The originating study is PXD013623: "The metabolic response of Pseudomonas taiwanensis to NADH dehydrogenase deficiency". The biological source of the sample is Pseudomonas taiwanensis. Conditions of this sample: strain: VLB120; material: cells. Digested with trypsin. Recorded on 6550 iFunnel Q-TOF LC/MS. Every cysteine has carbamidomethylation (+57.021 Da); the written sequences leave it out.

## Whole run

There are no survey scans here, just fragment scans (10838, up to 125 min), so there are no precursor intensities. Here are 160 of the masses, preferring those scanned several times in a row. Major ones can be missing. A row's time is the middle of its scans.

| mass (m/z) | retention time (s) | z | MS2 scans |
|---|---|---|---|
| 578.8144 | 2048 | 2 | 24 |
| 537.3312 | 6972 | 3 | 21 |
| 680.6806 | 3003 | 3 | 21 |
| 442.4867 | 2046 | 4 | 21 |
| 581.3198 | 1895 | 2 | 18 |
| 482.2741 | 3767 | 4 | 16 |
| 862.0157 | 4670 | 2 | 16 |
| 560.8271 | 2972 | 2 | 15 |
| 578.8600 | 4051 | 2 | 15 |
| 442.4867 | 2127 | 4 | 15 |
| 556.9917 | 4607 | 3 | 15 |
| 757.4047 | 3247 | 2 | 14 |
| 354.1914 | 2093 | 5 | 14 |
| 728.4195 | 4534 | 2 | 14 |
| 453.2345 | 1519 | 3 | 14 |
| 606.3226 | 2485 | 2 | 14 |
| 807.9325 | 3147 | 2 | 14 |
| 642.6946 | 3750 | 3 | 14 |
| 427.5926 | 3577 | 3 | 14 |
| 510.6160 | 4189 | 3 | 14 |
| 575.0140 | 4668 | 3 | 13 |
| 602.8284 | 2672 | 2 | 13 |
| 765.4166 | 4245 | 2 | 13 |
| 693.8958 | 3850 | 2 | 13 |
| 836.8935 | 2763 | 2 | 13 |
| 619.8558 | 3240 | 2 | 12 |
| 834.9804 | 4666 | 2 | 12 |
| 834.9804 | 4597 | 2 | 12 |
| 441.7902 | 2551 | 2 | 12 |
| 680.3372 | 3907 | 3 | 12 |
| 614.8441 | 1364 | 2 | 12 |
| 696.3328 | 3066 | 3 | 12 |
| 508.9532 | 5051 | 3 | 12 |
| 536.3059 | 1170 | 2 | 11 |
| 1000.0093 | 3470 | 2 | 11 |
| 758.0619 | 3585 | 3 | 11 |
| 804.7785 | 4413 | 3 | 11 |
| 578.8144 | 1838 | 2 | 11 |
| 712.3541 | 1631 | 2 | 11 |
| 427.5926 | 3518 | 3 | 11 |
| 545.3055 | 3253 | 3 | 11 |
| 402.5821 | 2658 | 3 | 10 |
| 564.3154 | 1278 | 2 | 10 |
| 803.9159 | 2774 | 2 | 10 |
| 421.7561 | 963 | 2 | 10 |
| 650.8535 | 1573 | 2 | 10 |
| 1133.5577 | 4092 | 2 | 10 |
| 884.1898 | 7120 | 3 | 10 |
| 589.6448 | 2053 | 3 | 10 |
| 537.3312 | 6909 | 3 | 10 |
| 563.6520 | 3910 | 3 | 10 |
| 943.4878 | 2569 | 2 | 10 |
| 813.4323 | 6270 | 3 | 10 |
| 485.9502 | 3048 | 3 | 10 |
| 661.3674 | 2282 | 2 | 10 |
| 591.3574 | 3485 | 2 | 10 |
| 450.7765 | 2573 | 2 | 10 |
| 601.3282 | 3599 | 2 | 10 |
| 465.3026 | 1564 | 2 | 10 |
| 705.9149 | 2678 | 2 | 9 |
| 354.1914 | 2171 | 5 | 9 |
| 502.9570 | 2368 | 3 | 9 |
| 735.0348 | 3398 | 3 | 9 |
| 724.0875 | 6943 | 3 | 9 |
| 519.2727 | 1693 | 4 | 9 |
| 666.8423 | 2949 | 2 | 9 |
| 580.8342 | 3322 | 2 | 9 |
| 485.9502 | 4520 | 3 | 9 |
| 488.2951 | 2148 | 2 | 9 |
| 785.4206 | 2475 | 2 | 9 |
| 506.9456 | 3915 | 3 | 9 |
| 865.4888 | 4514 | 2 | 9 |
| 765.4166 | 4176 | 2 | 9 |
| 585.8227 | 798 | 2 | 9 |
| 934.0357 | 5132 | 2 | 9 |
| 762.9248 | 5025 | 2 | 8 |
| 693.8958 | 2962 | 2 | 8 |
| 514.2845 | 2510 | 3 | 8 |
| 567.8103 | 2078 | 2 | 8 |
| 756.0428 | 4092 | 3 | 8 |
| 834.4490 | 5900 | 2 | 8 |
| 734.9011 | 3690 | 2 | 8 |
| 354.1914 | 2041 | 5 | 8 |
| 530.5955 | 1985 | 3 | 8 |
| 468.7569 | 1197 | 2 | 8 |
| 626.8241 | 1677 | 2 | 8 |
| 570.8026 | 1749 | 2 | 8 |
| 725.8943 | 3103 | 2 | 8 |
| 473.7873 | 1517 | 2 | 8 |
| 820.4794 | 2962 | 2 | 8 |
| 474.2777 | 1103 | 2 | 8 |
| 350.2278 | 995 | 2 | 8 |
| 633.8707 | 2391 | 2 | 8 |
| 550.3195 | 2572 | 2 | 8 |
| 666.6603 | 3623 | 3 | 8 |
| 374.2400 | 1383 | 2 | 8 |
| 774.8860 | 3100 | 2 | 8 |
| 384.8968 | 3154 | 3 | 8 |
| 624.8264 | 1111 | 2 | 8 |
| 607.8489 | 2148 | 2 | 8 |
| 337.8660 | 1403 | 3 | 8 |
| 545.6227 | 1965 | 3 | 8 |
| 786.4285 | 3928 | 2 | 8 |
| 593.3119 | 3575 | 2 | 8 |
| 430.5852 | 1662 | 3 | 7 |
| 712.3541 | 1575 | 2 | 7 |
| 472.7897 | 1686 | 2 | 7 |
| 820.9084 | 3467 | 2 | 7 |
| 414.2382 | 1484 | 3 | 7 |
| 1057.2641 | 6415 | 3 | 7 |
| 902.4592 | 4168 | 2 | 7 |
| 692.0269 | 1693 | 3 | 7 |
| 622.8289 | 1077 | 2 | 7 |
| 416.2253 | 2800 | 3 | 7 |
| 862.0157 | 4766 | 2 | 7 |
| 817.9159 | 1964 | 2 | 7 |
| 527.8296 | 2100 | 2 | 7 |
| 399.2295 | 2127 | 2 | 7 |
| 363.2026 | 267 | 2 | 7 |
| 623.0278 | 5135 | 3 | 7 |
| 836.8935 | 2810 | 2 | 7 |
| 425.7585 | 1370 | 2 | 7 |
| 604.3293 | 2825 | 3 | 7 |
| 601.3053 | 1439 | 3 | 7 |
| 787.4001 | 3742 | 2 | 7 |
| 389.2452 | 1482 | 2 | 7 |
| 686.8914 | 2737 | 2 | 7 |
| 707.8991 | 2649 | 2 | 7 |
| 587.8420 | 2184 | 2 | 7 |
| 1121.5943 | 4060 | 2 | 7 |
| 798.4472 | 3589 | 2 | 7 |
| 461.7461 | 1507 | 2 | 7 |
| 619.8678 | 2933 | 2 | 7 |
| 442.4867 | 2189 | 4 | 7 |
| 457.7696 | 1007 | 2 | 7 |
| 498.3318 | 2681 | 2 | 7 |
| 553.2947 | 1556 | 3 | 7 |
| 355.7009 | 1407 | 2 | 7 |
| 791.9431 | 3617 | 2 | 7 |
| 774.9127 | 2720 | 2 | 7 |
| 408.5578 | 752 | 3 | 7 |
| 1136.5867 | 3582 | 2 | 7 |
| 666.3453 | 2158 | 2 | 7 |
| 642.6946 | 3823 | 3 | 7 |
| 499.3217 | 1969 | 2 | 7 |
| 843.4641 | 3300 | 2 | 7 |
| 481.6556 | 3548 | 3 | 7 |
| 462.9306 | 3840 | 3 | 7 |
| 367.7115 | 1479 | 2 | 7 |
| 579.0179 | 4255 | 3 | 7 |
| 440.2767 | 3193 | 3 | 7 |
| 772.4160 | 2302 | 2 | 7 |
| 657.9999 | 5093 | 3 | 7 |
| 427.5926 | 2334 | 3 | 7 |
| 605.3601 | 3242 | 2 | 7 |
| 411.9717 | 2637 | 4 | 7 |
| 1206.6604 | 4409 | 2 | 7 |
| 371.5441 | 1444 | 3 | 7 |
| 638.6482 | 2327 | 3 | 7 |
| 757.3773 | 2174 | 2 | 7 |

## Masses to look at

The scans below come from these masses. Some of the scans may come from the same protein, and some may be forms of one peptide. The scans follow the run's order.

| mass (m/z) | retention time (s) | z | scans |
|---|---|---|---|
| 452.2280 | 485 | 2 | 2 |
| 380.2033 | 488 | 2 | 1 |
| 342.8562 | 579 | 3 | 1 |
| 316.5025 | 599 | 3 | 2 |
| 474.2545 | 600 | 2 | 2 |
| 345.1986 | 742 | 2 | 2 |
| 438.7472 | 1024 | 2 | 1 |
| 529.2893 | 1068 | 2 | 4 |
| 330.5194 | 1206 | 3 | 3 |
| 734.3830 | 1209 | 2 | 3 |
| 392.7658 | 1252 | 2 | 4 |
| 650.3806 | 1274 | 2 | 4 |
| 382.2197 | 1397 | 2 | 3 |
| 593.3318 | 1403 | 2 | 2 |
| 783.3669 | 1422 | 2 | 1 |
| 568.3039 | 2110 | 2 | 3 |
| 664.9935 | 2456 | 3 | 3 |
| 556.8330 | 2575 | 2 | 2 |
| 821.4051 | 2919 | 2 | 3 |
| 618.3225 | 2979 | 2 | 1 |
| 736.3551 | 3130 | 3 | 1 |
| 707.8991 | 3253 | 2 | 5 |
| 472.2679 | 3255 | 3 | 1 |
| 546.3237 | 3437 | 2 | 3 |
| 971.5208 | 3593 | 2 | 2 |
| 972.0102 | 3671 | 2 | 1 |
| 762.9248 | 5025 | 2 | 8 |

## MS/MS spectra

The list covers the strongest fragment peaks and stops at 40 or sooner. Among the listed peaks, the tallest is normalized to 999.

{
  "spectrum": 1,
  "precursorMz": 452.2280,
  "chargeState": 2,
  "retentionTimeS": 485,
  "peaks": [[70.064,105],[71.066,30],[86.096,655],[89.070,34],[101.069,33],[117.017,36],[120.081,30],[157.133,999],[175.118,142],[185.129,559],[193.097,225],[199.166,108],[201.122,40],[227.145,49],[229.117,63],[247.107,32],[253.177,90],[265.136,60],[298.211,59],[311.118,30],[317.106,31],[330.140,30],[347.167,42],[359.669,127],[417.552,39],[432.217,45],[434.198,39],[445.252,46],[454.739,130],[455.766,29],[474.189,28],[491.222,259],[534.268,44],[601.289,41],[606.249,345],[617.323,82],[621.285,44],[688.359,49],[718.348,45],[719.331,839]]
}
Fragment annotation:
imm. L/I	86.096
a(2)	157.133
y(1)	175.118
b(2)	185.129
int(LD-CO)	201.122
int(LD)	229.117
b(3)	298.211
int(DGSG)	317.106
y(3)-NH3	330.140
y(3)	347.167
y(4)	434.198
y(5)-NH3	474.189
y(5)	491.222
y(6)	606.249
y(7)	719.331
Possible peptides:
1. AILDGSGDR - 99%
From: Pyruvate dehydrogenase E1 component (aceE, A0ABR6VB10)

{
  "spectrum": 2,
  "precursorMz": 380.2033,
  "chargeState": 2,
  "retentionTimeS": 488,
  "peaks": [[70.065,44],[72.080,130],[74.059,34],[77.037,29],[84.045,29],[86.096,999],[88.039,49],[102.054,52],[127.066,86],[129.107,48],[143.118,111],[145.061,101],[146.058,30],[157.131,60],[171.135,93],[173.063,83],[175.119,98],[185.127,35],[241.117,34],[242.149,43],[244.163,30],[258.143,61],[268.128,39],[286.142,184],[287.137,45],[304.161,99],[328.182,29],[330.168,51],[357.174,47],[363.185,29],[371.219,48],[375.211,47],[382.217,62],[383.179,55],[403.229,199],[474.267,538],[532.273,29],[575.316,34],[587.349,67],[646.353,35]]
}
Fragment annotation:
imm. V	72.080
imm. E-H2O	84.045
imm. L/I	86.096
a(1)	88.039
imm. E	102.054
a(2)	145.061
int(LA-CO)	157.131
y(1)	175.119
int(LA)	185.127
int(GLA)	242.149
a(3)	258.143
b(3)-H2O	268.128
b(3)	286.142
y(2)-NH3	287.137
y(2)	304.161
b(4)	357.174
y(3)	403.229
y(4)	474.267
y(5)	587.349
Possible peptides:
1. DGLAVER - 80%
From: Pyruvate dehydrogenase E1 component (aceE, A0ABR6VB10), if the peptide is right

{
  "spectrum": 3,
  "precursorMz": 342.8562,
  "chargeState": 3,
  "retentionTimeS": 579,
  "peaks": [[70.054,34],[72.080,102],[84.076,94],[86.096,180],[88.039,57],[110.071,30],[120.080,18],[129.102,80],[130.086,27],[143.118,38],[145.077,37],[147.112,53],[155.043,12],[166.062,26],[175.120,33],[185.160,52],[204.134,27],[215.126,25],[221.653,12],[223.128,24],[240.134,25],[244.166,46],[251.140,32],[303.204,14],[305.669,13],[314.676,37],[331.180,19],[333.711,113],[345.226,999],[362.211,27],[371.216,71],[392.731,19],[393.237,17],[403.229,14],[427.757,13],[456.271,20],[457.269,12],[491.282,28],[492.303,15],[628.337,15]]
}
Fragment annotation:
imm. L/I	86.096
imm. H	110.071
y(1)-H2O	129.102
y(1)-NH3	130.086
y(1)	147.112
y(5)^2+	314.676
y(6)^2+	371.216
y(4)	491.282
y(5)	628.337
Possible peptides:
1. ERIHGMRK - 95%
From: Aminotransferase (HU747_25025, A0ABR6VE96)

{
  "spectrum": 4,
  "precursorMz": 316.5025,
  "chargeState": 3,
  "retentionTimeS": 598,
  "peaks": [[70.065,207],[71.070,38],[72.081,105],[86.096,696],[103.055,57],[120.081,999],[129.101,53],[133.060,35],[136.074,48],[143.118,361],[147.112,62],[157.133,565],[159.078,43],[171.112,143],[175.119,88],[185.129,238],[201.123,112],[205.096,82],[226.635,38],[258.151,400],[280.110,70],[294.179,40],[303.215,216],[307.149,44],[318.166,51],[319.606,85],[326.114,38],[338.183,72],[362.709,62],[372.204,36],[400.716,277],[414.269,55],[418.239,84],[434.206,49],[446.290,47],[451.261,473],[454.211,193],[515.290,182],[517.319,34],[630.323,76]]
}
Fragment annotation:
imm. P	70.065
imm. P M+1	71.070
imm. L/I	86.096
imm. F	120.081
int(GI-CO)	143.118
int(GI)	171.112
y(1)	175.119
b(2)	205.096
y(4)^2+	258.151
y(2)	303.215
y(5)-NH3^2+	307.149
y(6)^2+	372.204
y(7)^2+	400.716
y(3)	418.239
y(4)	515.290
y(5)	630.323
Possible peptides:
1. FGIDPDKR - 99%
From: Pyruvate dehydrogenase E1 component (aceE, A0ABR6VB10)

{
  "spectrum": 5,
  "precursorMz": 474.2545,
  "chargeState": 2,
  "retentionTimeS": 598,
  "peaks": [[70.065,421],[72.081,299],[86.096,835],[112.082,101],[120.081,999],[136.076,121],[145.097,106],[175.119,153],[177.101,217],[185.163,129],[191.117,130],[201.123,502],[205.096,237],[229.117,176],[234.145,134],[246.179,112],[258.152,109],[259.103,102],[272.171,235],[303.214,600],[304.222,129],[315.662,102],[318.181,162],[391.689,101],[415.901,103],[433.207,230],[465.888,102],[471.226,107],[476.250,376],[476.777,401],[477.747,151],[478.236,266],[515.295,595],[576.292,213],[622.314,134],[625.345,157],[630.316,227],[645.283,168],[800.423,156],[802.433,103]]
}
The same neutral mass as scan 4, at another charge and at about the same time. Shared peaks include scan 4's b(2), y(1), y(2), y(4), y(4)^2+ and y(5).
Fragment annotation:
imm. P	70.065
imm. L/I	86.096
imm. F	120.081
y(1)	175.119
a(2)	177.101
int(ID-CO)	201.123
b(2)	205.096
int(ID)	229.117
y(4)^2+	258.152
y(2)	303.214
y(5)^2+	315.662
b(3)	318.181
b(4)	433.207
y(4)	515.295
y(5)	630.316
b(6)	645.283
y(7)	800.423
Possible peptides:
1. FGIDPDKR - 90%
From: Pyruvate dehydrogenase E1 component (aceE, A0ABR6VB10)

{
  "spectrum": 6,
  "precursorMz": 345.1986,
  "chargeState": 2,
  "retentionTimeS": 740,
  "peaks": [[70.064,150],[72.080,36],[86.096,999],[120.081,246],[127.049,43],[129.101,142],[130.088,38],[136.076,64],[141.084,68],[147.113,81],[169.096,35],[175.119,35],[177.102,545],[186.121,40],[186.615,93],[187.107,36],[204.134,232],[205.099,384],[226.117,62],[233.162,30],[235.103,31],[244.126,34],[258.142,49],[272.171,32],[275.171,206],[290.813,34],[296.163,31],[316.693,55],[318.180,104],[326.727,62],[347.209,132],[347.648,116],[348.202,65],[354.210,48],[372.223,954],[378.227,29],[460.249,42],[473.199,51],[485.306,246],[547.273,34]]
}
Fragment annotation:
imm. P	70.064
imm. L/I	86.096
imm. F	120.081
y(1)-H2O	129.101
y(1)-NH3	130.088
y(1)	147.113
int(PA)	169.096
a(2)	177.102
y(4)^2+	186.615
y(2)-NH3	187.107
y(2)	204.134
b(2)	205.099
int(PAG)	226.117
y(3)-NH3	258.142
y(3)	275.171
y(6)^2+	316.693
b(3)	318.180
y(4)-H2O	354.210
y(4)	372.223
y(5)	485.306
Possible peptides:
1. GFIPAGK - 99%
From: Pyruvate dehydrogenase E1 component (aceE, A0ABR6VB10)

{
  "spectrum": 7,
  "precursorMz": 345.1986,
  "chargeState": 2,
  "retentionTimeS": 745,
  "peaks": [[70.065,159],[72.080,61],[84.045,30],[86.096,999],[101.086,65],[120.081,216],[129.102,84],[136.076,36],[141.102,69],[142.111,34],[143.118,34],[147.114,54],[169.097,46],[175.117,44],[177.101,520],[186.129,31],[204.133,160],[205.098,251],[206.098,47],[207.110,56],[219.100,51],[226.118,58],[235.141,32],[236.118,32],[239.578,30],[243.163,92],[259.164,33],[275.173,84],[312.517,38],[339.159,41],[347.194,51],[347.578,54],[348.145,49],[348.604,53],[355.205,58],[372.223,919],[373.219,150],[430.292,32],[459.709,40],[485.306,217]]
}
Same precursor as scan 6 and at about the same time. The peaks in common include scan 6's b(2), y(1), y(2), y(3), y(4) and y(5).
Fragment annotation:
imm. P	70.065
imm. L/I	86.096
imm. F	120.081
y(1)-H2O	129.102
int(PA-CO)	141.102
y(1)	147.114
int(PA)	169.097
a(2)	177.101
y(2)	204.133
b(2)	205.098
b(2) M+1	206.098
int(PAG)	226.118
y(3)	275.173
y(4)-NH3	355.205
y(4)	372.223
y(5)	485.306
Possible peptides:
1. GFIPAGK - 99%
From: Pyruvate dehydrogenase E1 component (aceE, A0ABR6VB10)

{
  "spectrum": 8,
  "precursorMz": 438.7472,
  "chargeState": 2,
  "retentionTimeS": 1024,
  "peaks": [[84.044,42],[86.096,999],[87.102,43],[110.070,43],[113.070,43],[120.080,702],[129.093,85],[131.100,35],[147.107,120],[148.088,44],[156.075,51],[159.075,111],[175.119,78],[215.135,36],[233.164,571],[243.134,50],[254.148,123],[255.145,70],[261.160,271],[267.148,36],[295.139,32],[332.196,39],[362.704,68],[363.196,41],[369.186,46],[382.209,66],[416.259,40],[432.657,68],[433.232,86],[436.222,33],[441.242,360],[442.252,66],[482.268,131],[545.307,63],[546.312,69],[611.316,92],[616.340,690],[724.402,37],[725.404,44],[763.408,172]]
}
Fragment annotation:
imm. E-H2O	84.044
imm. L/I	86.096
imm. F	120.080
y(1)	175.119
a(2)	233.164
b(2)	261.160
b(3)	332.196
y(6)^2+	382.209
y(3)	416.259
y(4)	545.307
y(5)	616.340
y(6)	763.408
Possible peptides:
1. LFAEQIR - 99%
From: Pyruvate dehydrogenase E1 component (aceE, A0ABR6VB10)

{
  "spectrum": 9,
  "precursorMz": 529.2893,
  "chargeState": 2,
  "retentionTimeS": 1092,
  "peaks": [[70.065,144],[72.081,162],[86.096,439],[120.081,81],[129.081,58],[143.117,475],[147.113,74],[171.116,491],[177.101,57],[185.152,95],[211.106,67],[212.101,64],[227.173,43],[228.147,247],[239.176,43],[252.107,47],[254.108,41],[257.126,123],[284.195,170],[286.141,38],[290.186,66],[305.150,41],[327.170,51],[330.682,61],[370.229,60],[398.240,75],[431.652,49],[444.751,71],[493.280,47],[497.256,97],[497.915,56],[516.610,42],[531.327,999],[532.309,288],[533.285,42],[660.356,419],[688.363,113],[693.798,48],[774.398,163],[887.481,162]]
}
Fragment annotation:
imm. P	70.065
imm. V	72.081
imm. L/I	86.096
a(2)	143.117
y(1)	147.113
b(2)	171.116
int(NP)	212.101
b(3)	284.195
y(6)^2+	330.682
b(4)	398.240
y(6)	660.356
y(7)	774.398
y(8)	887.481
Possible peptides:
1. AVLNPSSLEK - 90%
From: Carbonic anhydrase (HU747_10805, A0ABR6V6H3)

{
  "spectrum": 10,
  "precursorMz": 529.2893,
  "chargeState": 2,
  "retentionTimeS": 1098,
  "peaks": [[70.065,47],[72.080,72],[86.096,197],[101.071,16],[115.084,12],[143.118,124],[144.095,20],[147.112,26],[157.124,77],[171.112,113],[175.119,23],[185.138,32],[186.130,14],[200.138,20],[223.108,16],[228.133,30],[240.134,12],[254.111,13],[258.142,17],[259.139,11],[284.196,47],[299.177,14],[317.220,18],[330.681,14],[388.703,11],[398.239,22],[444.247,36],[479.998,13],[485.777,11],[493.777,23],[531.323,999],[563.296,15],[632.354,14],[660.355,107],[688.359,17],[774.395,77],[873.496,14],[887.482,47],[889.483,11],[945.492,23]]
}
The same precursor as scan 9 and at about the same time. Recurring here: that scan's b(2), b(3), b(4), y(1), y(6), y(6)^2+, y(7) and y(8).
Fragment annotation:
imm. P	70.065
imm. V	72.080
imm. L/I	86.096
a(2)	143.118
y(1)	147.112
b(2)	171.112
int(LN-CO)	200.138
int(LN)	228.133
y(2)-H2O	258.142
b(3)	284.196
y(6)^2+	330.681
b(4)	398.239
y(8)^2+	444.247
y(9)^2+	493.777
y(5)	563.296
y(6)	660.355
y(7)	774.395
y(8)	887.482
Possible peptides:
1. AVLNPSSLEK - 90%
From: Carbonic anhydrase (HU747_10805, A0ABR6V6H3)

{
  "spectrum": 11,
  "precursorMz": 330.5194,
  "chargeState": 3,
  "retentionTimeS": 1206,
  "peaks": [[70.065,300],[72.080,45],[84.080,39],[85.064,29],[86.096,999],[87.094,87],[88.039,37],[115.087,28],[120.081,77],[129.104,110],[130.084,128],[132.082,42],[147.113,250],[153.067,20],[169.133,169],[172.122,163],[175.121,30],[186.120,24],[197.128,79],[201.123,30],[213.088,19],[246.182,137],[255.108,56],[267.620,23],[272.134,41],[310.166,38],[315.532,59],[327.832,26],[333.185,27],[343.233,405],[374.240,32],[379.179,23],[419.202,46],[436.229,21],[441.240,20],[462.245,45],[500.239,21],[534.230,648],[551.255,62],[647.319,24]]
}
Fragment annotation:
imm. P	70.065
imm. V	72.080
imm. K-NH3	84.080
imm. L/I	86.096
a(1)	88.039
imm. F	120.081
y(1)-H2O	129.104
y(1)-NH3	130.084
y(1)	147.113
int(PV-CO)	169.133
y(3)^2+	172.122
int(PV)	197.128
y(2)	246.182
b(2)-NH3	255.108
b(4)^2+	267.620
b(2)	272.134
y(3)	343.233
b(3)	419.202
b(4)	534.230
b(5)	647.319
Possible peptides:
1. DRFDIPVK - 90%
From: Pyruvate dehydrogenase E1 component (aceE, A0ABR6VB10)

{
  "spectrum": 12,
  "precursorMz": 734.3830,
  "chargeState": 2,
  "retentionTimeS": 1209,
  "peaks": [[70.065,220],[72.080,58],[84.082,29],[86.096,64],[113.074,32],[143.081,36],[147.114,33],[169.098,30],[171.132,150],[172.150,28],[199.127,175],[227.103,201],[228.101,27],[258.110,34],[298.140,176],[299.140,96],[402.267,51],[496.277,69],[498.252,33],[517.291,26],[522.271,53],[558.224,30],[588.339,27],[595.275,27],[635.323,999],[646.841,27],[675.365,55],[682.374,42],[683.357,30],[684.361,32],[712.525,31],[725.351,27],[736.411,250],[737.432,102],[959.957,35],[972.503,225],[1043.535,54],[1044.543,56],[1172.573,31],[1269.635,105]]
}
Fragment annotation:
imm. P	70.065
imm. V	72.080
imm. K-NH3	84.082
imm. L/I	86.096
int(AA)	143.081
y(1)	147.114
int(AP)	169.098
int(PE)	227.103
int(ADA)	258.110
int(PEA)	298.140
y(4)	402.267
b(5)	496.277
y(5)	517.291
y(11)^2+	522.271
y(6)	588.339
int(PEAPAE)	595.275
y(13)^2+	635.323
y(7)	675.365
y(10)	972.503
y(11)	1043.535
y(11) M+1	1044.543
y(12)	1172.573
y(13)	1269.635
Possible peptides:
1. VVPEAPAESADAALK - 99%
From: Carbonic anhydrase (HU747_10805, A0ABR6V6H3)

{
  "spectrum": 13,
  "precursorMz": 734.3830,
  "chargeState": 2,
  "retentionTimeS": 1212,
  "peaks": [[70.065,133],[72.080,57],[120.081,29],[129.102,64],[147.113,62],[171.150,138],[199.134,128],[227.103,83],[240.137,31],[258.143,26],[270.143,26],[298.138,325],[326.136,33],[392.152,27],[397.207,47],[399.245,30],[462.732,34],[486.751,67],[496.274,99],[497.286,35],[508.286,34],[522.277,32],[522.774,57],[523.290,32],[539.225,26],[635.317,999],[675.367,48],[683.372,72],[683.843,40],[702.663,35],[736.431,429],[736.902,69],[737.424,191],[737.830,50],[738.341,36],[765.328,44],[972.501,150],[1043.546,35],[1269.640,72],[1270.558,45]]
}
Same precursor as scan 12 and at about the same time. Recurring here: scan 12's b(5), y(1), y(7), y(10), y(11), y(11)^2+, y(13) and y(13)^2+.
Fragment annotation:
imm. P	70.065
imm. V	72.080
y(1)-H2O	129.102
y(1)	147.113
a(2)	171.150
int(PE)	227.103
int(APA)	240.137
int(PEA)	298.138
int(VPEA)	397.207
y(10)^2+	486.751
b(5)	496.274
y(11)^2+	522.277
y(13)^2+	635.317
y(7)	675.367
y(10)	972.501
y(11)	1043.546
y(13)	1269.640
Possible peptides:
1. VVPEAPAESADAALK - 90%
From: Carbonic anhydrase (HU747_10805, A0ABR6V6H3)

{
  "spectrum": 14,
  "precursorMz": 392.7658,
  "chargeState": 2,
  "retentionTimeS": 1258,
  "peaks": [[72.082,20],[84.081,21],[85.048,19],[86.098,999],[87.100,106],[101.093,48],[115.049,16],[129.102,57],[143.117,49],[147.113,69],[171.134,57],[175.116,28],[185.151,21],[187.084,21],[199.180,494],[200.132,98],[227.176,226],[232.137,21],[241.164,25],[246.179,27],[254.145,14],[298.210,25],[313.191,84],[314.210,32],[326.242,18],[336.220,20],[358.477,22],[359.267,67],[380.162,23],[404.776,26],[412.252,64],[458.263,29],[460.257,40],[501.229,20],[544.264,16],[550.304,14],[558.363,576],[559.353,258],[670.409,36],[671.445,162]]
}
Fragment annotation:
imm. V	72.082
imm. K-NH3	84.081
imm. L/I	86.098
y(1)-H2O	129.102
y(1)	147.113
a(2)	199.180
b(2)	227.176
y(2)	246.179
b(3)	298.210
y(6)^2+	336.220
y(3)	359.267
int(AQLV)	412.252
y(5)	558.363
y(6)	671.445
Possible peptides:
1. ILAQLVK - 99%
From: Pyruvate dehydrogenase E1 component (aceE, A0ABR6VB10)

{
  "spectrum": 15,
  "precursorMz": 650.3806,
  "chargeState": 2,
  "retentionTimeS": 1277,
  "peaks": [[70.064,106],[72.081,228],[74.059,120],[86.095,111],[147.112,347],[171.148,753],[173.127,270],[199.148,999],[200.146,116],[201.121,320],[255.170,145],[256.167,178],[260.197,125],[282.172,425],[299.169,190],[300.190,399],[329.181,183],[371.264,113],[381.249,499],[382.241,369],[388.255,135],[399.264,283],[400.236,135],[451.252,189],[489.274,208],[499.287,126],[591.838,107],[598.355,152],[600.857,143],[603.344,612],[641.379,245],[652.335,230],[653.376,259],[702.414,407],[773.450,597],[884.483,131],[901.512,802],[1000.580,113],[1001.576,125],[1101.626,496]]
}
Fragment annotation:
imm. V	72.081
imm. T	74.059
imm. L/I	86.095
y(1)	147.112
a(2)	171.148
int(VT-CO)	173.127
int(VT)	201.121
y(2)	260.197
int(VQA)	299.169
b(3)	300.190
int(TVQ)	329.181
a(4)	371.264
b(4)-H2O	381.249
y(4)	388.255
b(4)	399.264
y(10)^2+	451.252
y(13)-H2O^2+	591.838
b(6)	598.355
y(13)^2+	600.857
y(7)	603.344
parent-H2O^2+	641.379
y(8)	702.414
y(9)	773.450
y(10)-NH3	884.483
y(10)	901.512
y(11)	1000.580
y(11) M+1	1001.576
y(12)	1101.626
Possible peptides:
1. VVTVQAVGGTGALK - 99%
From: Aminotransferase (HU747_25025, A0ABR6VE96)

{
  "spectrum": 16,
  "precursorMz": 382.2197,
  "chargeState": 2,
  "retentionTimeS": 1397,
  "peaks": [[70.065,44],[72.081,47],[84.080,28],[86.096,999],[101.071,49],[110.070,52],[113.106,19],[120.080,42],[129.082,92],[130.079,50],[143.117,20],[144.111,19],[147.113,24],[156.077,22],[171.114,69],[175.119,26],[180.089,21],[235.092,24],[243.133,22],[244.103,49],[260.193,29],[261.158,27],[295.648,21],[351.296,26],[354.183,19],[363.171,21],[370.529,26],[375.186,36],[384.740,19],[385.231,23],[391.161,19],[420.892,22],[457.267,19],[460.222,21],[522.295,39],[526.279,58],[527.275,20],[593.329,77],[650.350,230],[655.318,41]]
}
Fragment annotation:
imm. K-NH3	84.080
imm. L/I	86.096
imm. F	120.080
a(2)	143.117
y(1)	147.113
b(2)	171.114
y(2)	260.193
int(FL)	261.158
int(GADF)	391.161
y(4)	522.295
y(5)	593.329
y(6)	650.350
Possible peptides:
1. IGADFLK - 98%
From: Aminotransferase (HU747_25025, A0ABR6VE96)

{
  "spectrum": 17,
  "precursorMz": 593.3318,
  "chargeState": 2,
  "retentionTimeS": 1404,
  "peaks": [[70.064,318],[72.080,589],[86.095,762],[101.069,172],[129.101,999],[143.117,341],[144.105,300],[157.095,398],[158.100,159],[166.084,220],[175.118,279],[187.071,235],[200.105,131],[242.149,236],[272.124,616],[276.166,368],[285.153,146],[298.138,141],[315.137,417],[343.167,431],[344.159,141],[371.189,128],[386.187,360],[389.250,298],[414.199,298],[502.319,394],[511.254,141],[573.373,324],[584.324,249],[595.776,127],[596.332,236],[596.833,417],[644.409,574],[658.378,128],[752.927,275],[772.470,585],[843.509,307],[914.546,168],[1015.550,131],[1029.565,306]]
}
Fragment annotation:
imm. V	72.080
imm. L/I	86.095
a(2)	129.101
b(2)	157.095
y(1)	175.118
int(DA)	187.071
int(AQ)	200.105
b(3)	272.124
y(2)	276.166
b(4)	343.167
y(3)	389.250
b(5)	414.199
y(5)	573.373
parent-H2O^2+	584.324
y(6)	644.409
y(7)	772.470
y(8)	843.509
y(9)	914.546
y(10)	1029.565
Possible peptides:
1. GVDAAQAALLTR - 99%
From: 2,3,4,5-tetrahydropyridine-2,6-dicarboxylate N-succinyltransferase (dapD, A0ABR6V5A8)

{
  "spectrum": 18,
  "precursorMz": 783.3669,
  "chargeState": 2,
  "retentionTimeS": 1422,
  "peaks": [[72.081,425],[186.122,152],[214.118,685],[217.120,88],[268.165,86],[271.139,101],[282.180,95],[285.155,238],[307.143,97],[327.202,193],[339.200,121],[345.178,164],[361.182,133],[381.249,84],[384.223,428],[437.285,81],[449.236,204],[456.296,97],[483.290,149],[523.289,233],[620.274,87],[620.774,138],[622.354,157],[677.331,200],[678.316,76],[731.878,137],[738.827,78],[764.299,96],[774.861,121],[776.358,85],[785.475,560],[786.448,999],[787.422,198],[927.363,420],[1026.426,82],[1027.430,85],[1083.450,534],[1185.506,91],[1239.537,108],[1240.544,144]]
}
Fragment annotation:
imm. V	72.081
a(2)	186.122
b(2)	214.118
int(NLG)	285.155
b(3)	327.202
y(3)	361.182
b(4)	384.223
b(5)	483.290
b(6)-NH3	523.289
y(11)^2+	620.274
b(7)-NH3	622.354
y(6)	764.299
parent-NH3^2+	774.861
y(7)	927.363
y(8)	1026.426
y(8) M+1	1027.430
y(9)	1083.450
y(11)	1239.537
y(11) M+1	1240.544
Possible peptides:
1. VNLGVGVYCNEEGR - 99%
From: Aminotransferase (HU747_25025, A0ABR6VE96)

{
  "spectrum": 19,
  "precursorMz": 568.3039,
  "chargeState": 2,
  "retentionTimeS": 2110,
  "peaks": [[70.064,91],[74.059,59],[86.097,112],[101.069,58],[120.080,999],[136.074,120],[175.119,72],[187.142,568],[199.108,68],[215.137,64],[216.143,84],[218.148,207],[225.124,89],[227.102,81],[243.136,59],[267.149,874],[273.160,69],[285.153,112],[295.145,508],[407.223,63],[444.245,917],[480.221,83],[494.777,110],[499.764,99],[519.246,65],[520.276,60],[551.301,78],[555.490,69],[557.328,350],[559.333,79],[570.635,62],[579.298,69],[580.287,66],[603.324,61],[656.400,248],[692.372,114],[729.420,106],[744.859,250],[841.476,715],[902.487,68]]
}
Fragment annotation:
imm. P	70.064
imm. L/I	86.097
imm. F	120.080
int(PE-CO)	199.108
y(2)	218.148
int(PE)	227.102
a(2)	267.149
int(GQV)	285.153
b(2)	295.145
y(4)	444.245
b(4)	480.221
y(9)^2+	494.777
y(5)	557.328
b(5)	579.298
y(6)	656.400
b(6)	692.372
y(8)	841.476
Possible peptides:
1. FFGQVLPEAK - 99%
From: 3-hydroxyacyl-[acyl-carrier-protein] dehydratase FabA (fabA, A0ABR6V0L8)

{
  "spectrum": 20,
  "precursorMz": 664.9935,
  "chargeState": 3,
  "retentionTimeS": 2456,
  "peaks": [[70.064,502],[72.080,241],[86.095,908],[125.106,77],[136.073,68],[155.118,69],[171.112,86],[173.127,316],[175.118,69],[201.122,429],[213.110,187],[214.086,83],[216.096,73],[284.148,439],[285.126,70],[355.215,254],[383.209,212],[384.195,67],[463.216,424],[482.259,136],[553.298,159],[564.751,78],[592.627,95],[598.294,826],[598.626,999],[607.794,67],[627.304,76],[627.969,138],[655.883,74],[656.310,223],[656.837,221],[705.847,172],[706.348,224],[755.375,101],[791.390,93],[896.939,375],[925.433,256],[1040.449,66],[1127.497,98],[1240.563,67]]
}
Fragment annotation:
imm. P	70.064
imm. V	72.080
imm. L/I	86.095
int(AV)	171.112
a(2)	173.127
y(1)	175.118
b(2)	201.122
y(7)^2+	463.216
int(PDAVV)	482.259
int(PDAVVA)	553.298
y(16)^3+	598.294
y(16)^3+ M+1	598.626
y(17)^3+	627.304
y(11)^2+	656.310
y(12)^2+	705.847
y(12)^2+ M+1	706.348
y(13)^2+	755.375
y(16)^2+	896.939
y(7)	925.433
y(8)	1040.449
y(9)	1127.497
y(10)	1240.563
Possible peptides:
1. LSPDAVVAISDPSWENHR - 99%
From: Aminotransferase (HU747_25025, A0ABR6VE96)

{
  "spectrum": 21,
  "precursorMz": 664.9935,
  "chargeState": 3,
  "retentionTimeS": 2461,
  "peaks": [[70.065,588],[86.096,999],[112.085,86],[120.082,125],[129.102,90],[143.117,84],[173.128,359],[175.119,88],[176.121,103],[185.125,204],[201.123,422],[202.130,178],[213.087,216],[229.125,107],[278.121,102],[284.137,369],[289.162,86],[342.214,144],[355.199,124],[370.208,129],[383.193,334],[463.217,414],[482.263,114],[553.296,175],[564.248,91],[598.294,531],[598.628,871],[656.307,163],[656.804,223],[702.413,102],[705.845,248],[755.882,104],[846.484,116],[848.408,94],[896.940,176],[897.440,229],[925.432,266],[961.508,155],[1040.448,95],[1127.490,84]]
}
Same precursor as scan 20 and at about the same time. Recurring here: scan 20's y(7), y(7)^2+, y(8), y(9), y(11)^2+, y(12)^2+, y(16)^2+ and y(16)^3+.
Fragment annotation:
imm. P	70.065
imm. L/I	86.096
a(2)	173.128
y(1)	175.119
b(2)	201.123
int(PD)	213.087
int(PDAV)	383.193
y(7)^2+	463.217
int(PDAVV)	482.263
int(PDAVVA)	553.296
y(9)^2+	564.248
y(16)^3+	598.294
y(16)^3+ M+1	598.628
y(11)^2+	656.307
y(11)^2+ M+1	656.804
y(12)^2+	705.845
y(15)^2+	848.408
y(16)^2+	896.940
y(16)^2+ M+1	897.440
y(7)	925.432
y(8)	1040.448
y(9)	1127.490
Possible peptides:
1. LSPDAVVAISDPSWENHR - 90%
From: Aminotransferase (HU747_25025, A0ABR6VE96)

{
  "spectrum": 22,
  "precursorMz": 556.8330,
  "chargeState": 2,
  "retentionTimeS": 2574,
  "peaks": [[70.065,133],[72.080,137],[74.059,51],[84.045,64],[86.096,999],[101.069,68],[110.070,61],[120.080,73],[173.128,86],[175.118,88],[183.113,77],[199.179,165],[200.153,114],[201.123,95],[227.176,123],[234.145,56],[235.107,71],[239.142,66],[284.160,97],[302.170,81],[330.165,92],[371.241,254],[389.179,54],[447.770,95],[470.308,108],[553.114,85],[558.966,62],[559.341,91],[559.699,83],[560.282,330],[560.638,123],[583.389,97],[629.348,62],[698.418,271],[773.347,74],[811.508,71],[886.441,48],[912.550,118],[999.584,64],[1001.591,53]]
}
Fragment annotation:
imm. P	70.065
imm. V	72.080
imm. T	74.059
imm. L/I	86.096
a(2)	173.128
y(1)	175.118
b(2)-H2O	183.113
b(2)	201.123
b(3)-H2O	284.160
b(3)	302.170
int(TLD)	330.165
y(3)	371.241
y(8)-H2O^2+	447.770
y(4)	470.308
y(5)	583.389
y(6)	698.418
y(7)	811.508
y(8)	912.550
y(9)	999.584
Possible peptides:
1. ISTLDLVPVR - 99%
From: Luciferase-like monooxygenase (ICN73_06200, A0A7L9GJ76)

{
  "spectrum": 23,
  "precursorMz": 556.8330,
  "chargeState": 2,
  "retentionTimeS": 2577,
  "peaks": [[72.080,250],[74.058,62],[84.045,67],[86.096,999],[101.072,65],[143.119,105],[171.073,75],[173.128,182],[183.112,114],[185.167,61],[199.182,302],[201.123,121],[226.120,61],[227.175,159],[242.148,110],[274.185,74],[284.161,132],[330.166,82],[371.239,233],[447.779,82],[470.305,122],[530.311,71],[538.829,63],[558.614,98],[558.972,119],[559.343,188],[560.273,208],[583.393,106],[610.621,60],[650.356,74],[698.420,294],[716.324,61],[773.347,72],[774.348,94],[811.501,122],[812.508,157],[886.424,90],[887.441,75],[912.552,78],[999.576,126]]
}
The same precursor as scan 22 and at about the same time. The peaks in common include scan 22's b(2), y(3), y(4), y(5), y(6), y(7), y(8) and y(9).
Fragment annotation:
imm. V	72.080
imm. L/I	86.096
a(2)	173.128
b(2)-H2O	183.112
b(2)	201.123
y(2)	274.185
b(3)-H2O	284.161
int(TLD)	330.166
y(3)	371.239
y(8)-H2O^2+	447.779
y(4)	470.305
y(5)	583.393
y(6)	698.420
y(7)	811.501
y(8)	912.552
y(9)	999.576
Possible peptides:
1. ISTLDLVPVR - 99%
From: Luciferase-like monooxygenase (ICN73_06200, A0A7L9GJ76)

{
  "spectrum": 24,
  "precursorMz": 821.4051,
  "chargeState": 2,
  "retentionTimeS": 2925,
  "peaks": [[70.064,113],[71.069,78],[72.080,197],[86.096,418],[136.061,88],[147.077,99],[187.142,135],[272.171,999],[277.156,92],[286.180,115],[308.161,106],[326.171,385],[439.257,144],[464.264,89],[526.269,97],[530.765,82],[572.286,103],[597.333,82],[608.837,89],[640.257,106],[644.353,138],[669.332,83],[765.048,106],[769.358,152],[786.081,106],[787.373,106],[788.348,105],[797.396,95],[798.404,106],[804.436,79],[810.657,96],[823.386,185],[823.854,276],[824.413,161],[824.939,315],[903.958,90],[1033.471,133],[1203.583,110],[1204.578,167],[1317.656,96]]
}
Fragment annotation:
imm. P	70.064
imm. L/I	86.096
y(2)	272.171
b(3)-H2O	308.161
b(3)	326.171
b(4)	439.257
y(5)	572.286
y(9)	1033.471
y(11)	1203.583
Possible peptides:
1. DPILGLNEAFNADPR - 90%
From: Aminotransferase (HU747_25025, A0ABR6VE96)

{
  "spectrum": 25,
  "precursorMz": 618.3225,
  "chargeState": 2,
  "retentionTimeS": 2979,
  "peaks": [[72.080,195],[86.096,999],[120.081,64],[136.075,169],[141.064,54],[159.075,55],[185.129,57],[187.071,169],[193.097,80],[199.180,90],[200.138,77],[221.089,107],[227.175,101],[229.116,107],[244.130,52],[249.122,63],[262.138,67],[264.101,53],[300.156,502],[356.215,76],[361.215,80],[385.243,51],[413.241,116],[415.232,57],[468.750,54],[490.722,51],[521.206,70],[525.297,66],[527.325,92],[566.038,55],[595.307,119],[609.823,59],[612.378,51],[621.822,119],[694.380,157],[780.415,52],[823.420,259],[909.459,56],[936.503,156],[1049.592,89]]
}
Fragment annotation:
imm. V	72.080
imm. L/I	86.096
imm. F	120.081
a(2)	159.075
b(2)	187.071
int(LL-CO)	199.180
int(LL)	227.175
int(EV)	229.116
y(2)-H2O	244.130
y(2)	262.138
b(3)	300.156
int(ELL)	356.215
y(3)	361.215
a(4)	385.243
b(4)	413.241
y(8)^2+	468.750
y(9)^2+	525.297
y(5)	595.307
parent-NH3^2+	609.823
y(6)	694.380
y(7)	823.420
y(8)	936.503
y(9)	1049.592
Possible peptides:
1. GELLEVFSVDK - 99%
From: 2,3,4,5-tetrahydropyridine-2,6-dicarboxylate N-succinyltransferase (dapD, A0ABR6V5A8)

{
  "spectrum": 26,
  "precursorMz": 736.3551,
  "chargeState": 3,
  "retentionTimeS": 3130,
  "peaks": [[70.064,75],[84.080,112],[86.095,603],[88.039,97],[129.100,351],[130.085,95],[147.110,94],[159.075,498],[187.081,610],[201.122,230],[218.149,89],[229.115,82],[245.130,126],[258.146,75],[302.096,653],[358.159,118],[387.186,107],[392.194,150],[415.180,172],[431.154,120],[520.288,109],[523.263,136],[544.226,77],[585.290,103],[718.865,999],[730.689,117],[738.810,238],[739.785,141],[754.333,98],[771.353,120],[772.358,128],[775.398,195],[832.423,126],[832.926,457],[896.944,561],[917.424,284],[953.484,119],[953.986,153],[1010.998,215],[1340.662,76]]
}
Fragment annotation:
imm. P	70.064
imm. K-NH3	84.080
imm. L/I	86.095
a(1)	88.039
y(1)-NH3	130.085
y(1)	147.110
a(2)	159.075
y(2)-NH3	201.122
y(2)	218.149
int(PF)	245.130
b(3)	302.096
int(DLE)	358.159
a(4)	387.186
int(PFF)	392.194
b(4)	415.180
int(PFFK)	520.288
y(10)^2+	523.263
b(5)	544.226
y(13)^2+	718.865
parent-NH3^3+	730.689
b(7)-NH3	754.333
b(7)	771.353
y(14)^2+	775.398
y(15)^2+	832.423
y(16)^2+	896.944
y(9)	917.424
y(17)^2+	953.484
y(17)^2+ M+1	953.986
y(18)^2+	1010.998
Possible peptides:
1. DADLENLPFFKPEEGSAEAK - 99%
From: Pyruvate dehydrogenase E1 component (aceE, A0ABR6VB10)

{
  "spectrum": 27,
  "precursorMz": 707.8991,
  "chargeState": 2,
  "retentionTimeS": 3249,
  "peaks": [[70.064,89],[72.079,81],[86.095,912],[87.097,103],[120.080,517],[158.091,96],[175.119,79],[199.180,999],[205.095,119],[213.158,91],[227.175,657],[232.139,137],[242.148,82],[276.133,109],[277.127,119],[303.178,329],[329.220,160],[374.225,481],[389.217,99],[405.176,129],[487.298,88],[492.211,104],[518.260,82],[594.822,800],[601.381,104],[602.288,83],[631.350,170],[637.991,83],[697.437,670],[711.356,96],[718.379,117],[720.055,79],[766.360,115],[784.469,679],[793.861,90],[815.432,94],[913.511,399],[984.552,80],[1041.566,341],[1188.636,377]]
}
Fragment annotation:
imm. P	70.064
imm. L/I	86.095
imm. L/I M+1	87.097
imm. F	120.080
y(1)-NH3	158.091
y(1)	175.119
a(2)	199.180
int(FG)	205.095
b(2)	227.175
y(2)	232.139
int(FGA)	276.133
y(3)	303.178
int(LFGA)	389.217
int(FGAE)	405.176
y(5)	487.298
y(12)^2+	594.822
b(6)	631.350
y(7)	697.437
b(7)	718.379
y(8)	784.469
b(8)	815.432
y(9)	913.511
y(10)	984.552
y(11)	1041.566
y(12)	1188.636
Possible peptides:
1. LLFGAESPLLAAGR - 50%
2. LIFGAESPLLAAGR - 50%
Mass alone cannot separate the I and L versions.
From: Aminotransferase (HU747_25025, A0ABR6VE96)

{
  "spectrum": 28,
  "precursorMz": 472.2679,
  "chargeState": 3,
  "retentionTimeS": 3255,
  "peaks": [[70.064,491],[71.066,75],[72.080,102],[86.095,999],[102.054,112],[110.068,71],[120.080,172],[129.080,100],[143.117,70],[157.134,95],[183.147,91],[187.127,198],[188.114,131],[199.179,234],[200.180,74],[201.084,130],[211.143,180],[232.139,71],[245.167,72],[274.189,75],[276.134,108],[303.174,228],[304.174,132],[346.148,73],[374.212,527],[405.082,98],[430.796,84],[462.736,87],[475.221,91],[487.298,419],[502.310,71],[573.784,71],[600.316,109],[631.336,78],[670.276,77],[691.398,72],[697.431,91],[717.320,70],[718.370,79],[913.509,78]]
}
Fragment annotation:
imm. P	70.064
imm. P M+1	71.066
imm. L/I	86.095
imm. E	102.054
imm. F	120.080
int(PL-CO)	183.147
a(2)	199.179
int(AE)	201.084
int(PL)	211.143
y(2)	232.139
int(FGA)	276.134
y(3)	303.174
y(4)	374.212
y(5)	487.298
b(5)	502.310
b(6)	631.336
y(7)	697.431
b(7)	718.370
y(9)	913.509
Possible peptides:
1. LLFGAESPLLAAGR - 50%
2. LIFGAESPLLAAGR - 50%
Mass alone cannot separate the I and L versions.
From: Aminotransferase (HU747_25025, A0ABR6VE96)

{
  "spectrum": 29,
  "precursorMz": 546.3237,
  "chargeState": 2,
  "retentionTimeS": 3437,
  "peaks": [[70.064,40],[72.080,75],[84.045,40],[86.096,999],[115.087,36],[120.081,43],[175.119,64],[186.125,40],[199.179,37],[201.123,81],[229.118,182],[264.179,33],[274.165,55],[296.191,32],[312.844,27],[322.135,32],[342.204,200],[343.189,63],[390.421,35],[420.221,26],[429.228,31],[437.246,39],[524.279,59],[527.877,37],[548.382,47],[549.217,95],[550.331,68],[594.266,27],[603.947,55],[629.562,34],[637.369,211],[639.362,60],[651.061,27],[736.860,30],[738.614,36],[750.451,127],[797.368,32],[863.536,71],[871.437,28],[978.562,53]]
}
Fragment annotation: -
Possible peptides: no reliable match

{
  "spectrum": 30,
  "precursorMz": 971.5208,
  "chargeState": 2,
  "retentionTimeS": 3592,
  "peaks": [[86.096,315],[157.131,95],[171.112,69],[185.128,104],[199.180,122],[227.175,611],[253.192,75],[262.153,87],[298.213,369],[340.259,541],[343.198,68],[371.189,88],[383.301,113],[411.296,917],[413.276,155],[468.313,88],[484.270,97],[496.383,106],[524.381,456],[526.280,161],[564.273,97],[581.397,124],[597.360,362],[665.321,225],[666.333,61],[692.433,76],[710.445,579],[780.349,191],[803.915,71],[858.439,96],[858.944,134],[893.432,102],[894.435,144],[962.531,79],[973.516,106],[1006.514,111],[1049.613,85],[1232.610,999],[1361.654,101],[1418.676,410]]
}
Fragment annotation:
imm. L/I	86.096
int(IG)	171.112
int(LA)	185.128
a(2)	199.180
b(2)	227.175
y(2)	262.153
int(LLA)	298.213
b(3)	340.259
int(AIGE)	371.189
a(4)	383.301
b(4)	411.296
a(5)	496.383
b(5)	524.381
y(5)	564.273
b(6)	581.397
y(6)	665.321
b(7)-H2O	692.433
b(7)	710.445
y(7)	780.349
y(16)^2+	858.439
y(16)^2+ M+1	858.944
y(8)	893.432
parent-H2O^2+	962.531
y(9)	1006.514
y(11)	1232.610
y(12)	1361.654
y(13)	1418.676
Possible peptides:
1. LLLAIGEPELIDTSTNSR - 99%
From: PrkA family serine protein kinase (ICN73_04525, A0A7L9GI13)

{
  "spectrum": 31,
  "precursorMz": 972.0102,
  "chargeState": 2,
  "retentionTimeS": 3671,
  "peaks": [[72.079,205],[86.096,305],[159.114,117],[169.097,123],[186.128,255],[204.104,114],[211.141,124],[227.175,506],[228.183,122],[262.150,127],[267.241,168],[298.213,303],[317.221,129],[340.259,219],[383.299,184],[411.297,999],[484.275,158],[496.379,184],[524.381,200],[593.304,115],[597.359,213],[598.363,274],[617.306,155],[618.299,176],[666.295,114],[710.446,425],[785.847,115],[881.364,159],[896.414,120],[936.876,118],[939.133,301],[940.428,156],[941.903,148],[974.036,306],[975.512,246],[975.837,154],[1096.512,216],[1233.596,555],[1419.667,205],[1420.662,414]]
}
Against scan 30, the neutral mass is about 0.98 Da heavier. The peaks in common include scan 30's b(2), b(3), b(4), b(5), b(7) and y(2). Moved by the same mass: that scan's y(11) to 1233.596, y(13) to 1419.667.
Fragment annotation:
imm. L/I	86.096
b(2)	227.175
y(2)	262.150
int(LLA)	298.213
b(3)	340.259
a(4)	383.299
b(4)	411.297
b(5)	524.381
y(11)^2+	617.306
b(7)	710.446
y(11)	1233.596
y(13)	1419.667
Possible peptides:
1. LLLAIGEPELIDTSTN(+0.98)SR - 80%
From: PrkA family serine protein kinase (ICN73_04525, A0A7L9GI13), if the peptide is right

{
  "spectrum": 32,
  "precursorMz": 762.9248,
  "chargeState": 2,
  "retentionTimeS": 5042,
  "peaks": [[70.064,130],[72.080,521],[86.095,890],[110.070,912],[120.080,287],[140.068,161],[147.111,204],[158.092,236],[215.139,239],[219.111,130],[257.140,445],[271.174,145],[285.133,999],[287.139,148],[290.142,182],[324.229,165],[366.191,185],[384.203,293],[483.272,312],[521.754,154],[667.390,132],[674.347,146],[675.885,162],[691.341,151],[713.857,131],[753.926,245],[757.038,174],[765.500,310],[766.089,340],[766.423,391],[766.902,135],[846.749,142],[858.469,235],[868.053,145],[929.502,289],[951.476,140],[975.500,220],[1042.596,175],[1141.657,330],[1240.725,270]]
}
Fragment annotation:
imm. V	72.080
imm. L/I	86.095
imm. H	110.070
imm. F	120.080
y(1)-NH3	158.092
a(2)	257.140
b(2)	285.133
y(2)	290.142
b(3)-H2O	366.191
b(3)	384.203
b(4)	483.272
b(6)	667.390
y(6)	674.347
parent-H2O^2+	753.926
y(8)	858.469
y(9)	929.502
y(10)	1042.596
y(11)	1141.657
y(12)	1240.725
Possible peptides:
1. HFVVLAALEALADR - 99%
From: Pyruvate dehydrogenase E1 component (aceE, A0ABR6VB10)

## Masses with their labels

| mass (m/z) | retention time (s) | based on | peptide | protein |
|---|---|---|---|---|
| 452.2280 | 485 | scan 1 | AILDGSGDR | aceE |
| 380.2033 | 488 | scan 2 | DGLAVER (uncertain) | aceE, if the peptide is right |
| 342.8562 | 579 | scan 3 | ERIHGMRK | Aminotransferase (A0ABR6VE96) |
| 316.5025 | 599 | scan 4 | FGIDPDKR | aceE |
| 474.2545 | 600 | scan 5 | FGIDPDKR | aceE |
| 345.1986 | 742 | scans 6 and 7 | GFIPAGK | aceE |
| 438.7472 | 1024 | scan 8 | LFAEQIR | aceE |
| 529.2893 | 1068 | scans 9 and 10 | AVLNPSSLEK | Carbonic anhydrase (A0ABR6V6H3) |
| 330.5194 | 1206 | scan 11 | DRFDIPVK | aceE |
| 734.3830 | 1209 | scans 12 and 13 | VVPEAPAESADAALK | Carbonic anhydrase (A0ABR6V6H3) |
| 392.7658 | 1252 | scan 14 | ILAQLVK | aceE |
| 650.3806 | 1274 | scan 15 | VVTVQAVGGTGALK | Aminotransferase (A0ABR6VE96) |
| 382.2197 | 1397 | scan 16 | IGADFLK | Aminotransferase (A0ABR6VE96) |
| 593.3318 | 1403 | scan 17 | GVDAAQAALLTR | dapD |
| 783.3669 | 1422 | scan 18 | VNLGVGVYCNEEGR | Aminotransferase (A0ABR6VE96) |
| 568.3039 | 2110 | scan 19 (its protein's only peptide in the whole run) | FFGQVLPEAK | fabA (rests on one peptide) |
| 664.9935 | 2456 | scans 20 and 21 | LSPDAVVAISDPSWENHR | Aminotransferase (A0ABR6VE96) |
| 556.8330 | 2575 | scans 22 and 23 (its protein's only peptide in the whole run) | ISTLDLVPVR | Luciferase-like monooxygenase (A0A7L9GJ76) (rests on one peptide) |
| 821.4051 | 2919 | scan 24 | DPILGLNEAFNADPR | Aminotransferase (A0ABR6VE96) |
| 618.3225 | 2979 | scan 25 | GELLEVFSVDK | dapD |
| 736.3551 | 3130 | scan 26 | DADLENLPFFKPEEGSAEAK | aceE |
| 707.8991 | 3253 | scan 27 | LLFGAESPLLAAGR (I or L uncertain) | Aminotransferase (A0ABR6VE96) |
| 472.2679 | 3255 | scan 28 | LLFGAESPLLAAGR (I or L uncertain) | Aminotransferase (A0ABR6VE96) |
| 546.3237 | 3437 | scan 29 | unlabelled | - |
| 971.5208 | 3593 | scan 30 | LLLAIGEPELIDTSTNSR | PrkA family serine protein kinase (A0A7L9GI13) |
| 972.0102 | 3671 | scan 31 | LLLAIGEPELIDTSTN(+0.98)SR (uncertain) | PrkA family serine protein kinase (A0A7L9GI13), if the peptide is right |
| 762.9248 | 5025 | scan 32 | HFVVLAALEALADR | aceE |

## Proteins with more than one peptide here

- Scans 1, 4, 5, 6, 7, 8, 11, 14, 26 and 32: 8 peptides of Pyruvate dehydrogenase E1 component (aceE, A0ABR6VB10). These scans cover residues 210-216, 415-442, 475-483, 494-500, 801-807, 841-854 and 869-876 of its 881 residues. Scan 2 may belong here too.
- Scans 3, 15, 16, 18, 20, 21, 24, 27 and 28: 7 peptides of Aminotransferase (HU747_25025, A0ABR6VE96). These scans cover residues 13-27, 31-44, 83-117, 119-136 and 318-325 of its 398 residues.
- Scans 9, 10, 12 and 13: 2 peptides of Carbonic anhydrase (HU747_10805, A0ABR6V6H3). These scans cover residues 9-23 and 127-136 of its 239 residues.
- Scans 17 and 25: 2 peptides of 2,3,4,5-tetrahydropyridine-2,6-dicarboxylate N-succinyltransferase (dapD, A0ABR6V5A8). These scans cover residues 70-81 and 159-169 of its 344 residues.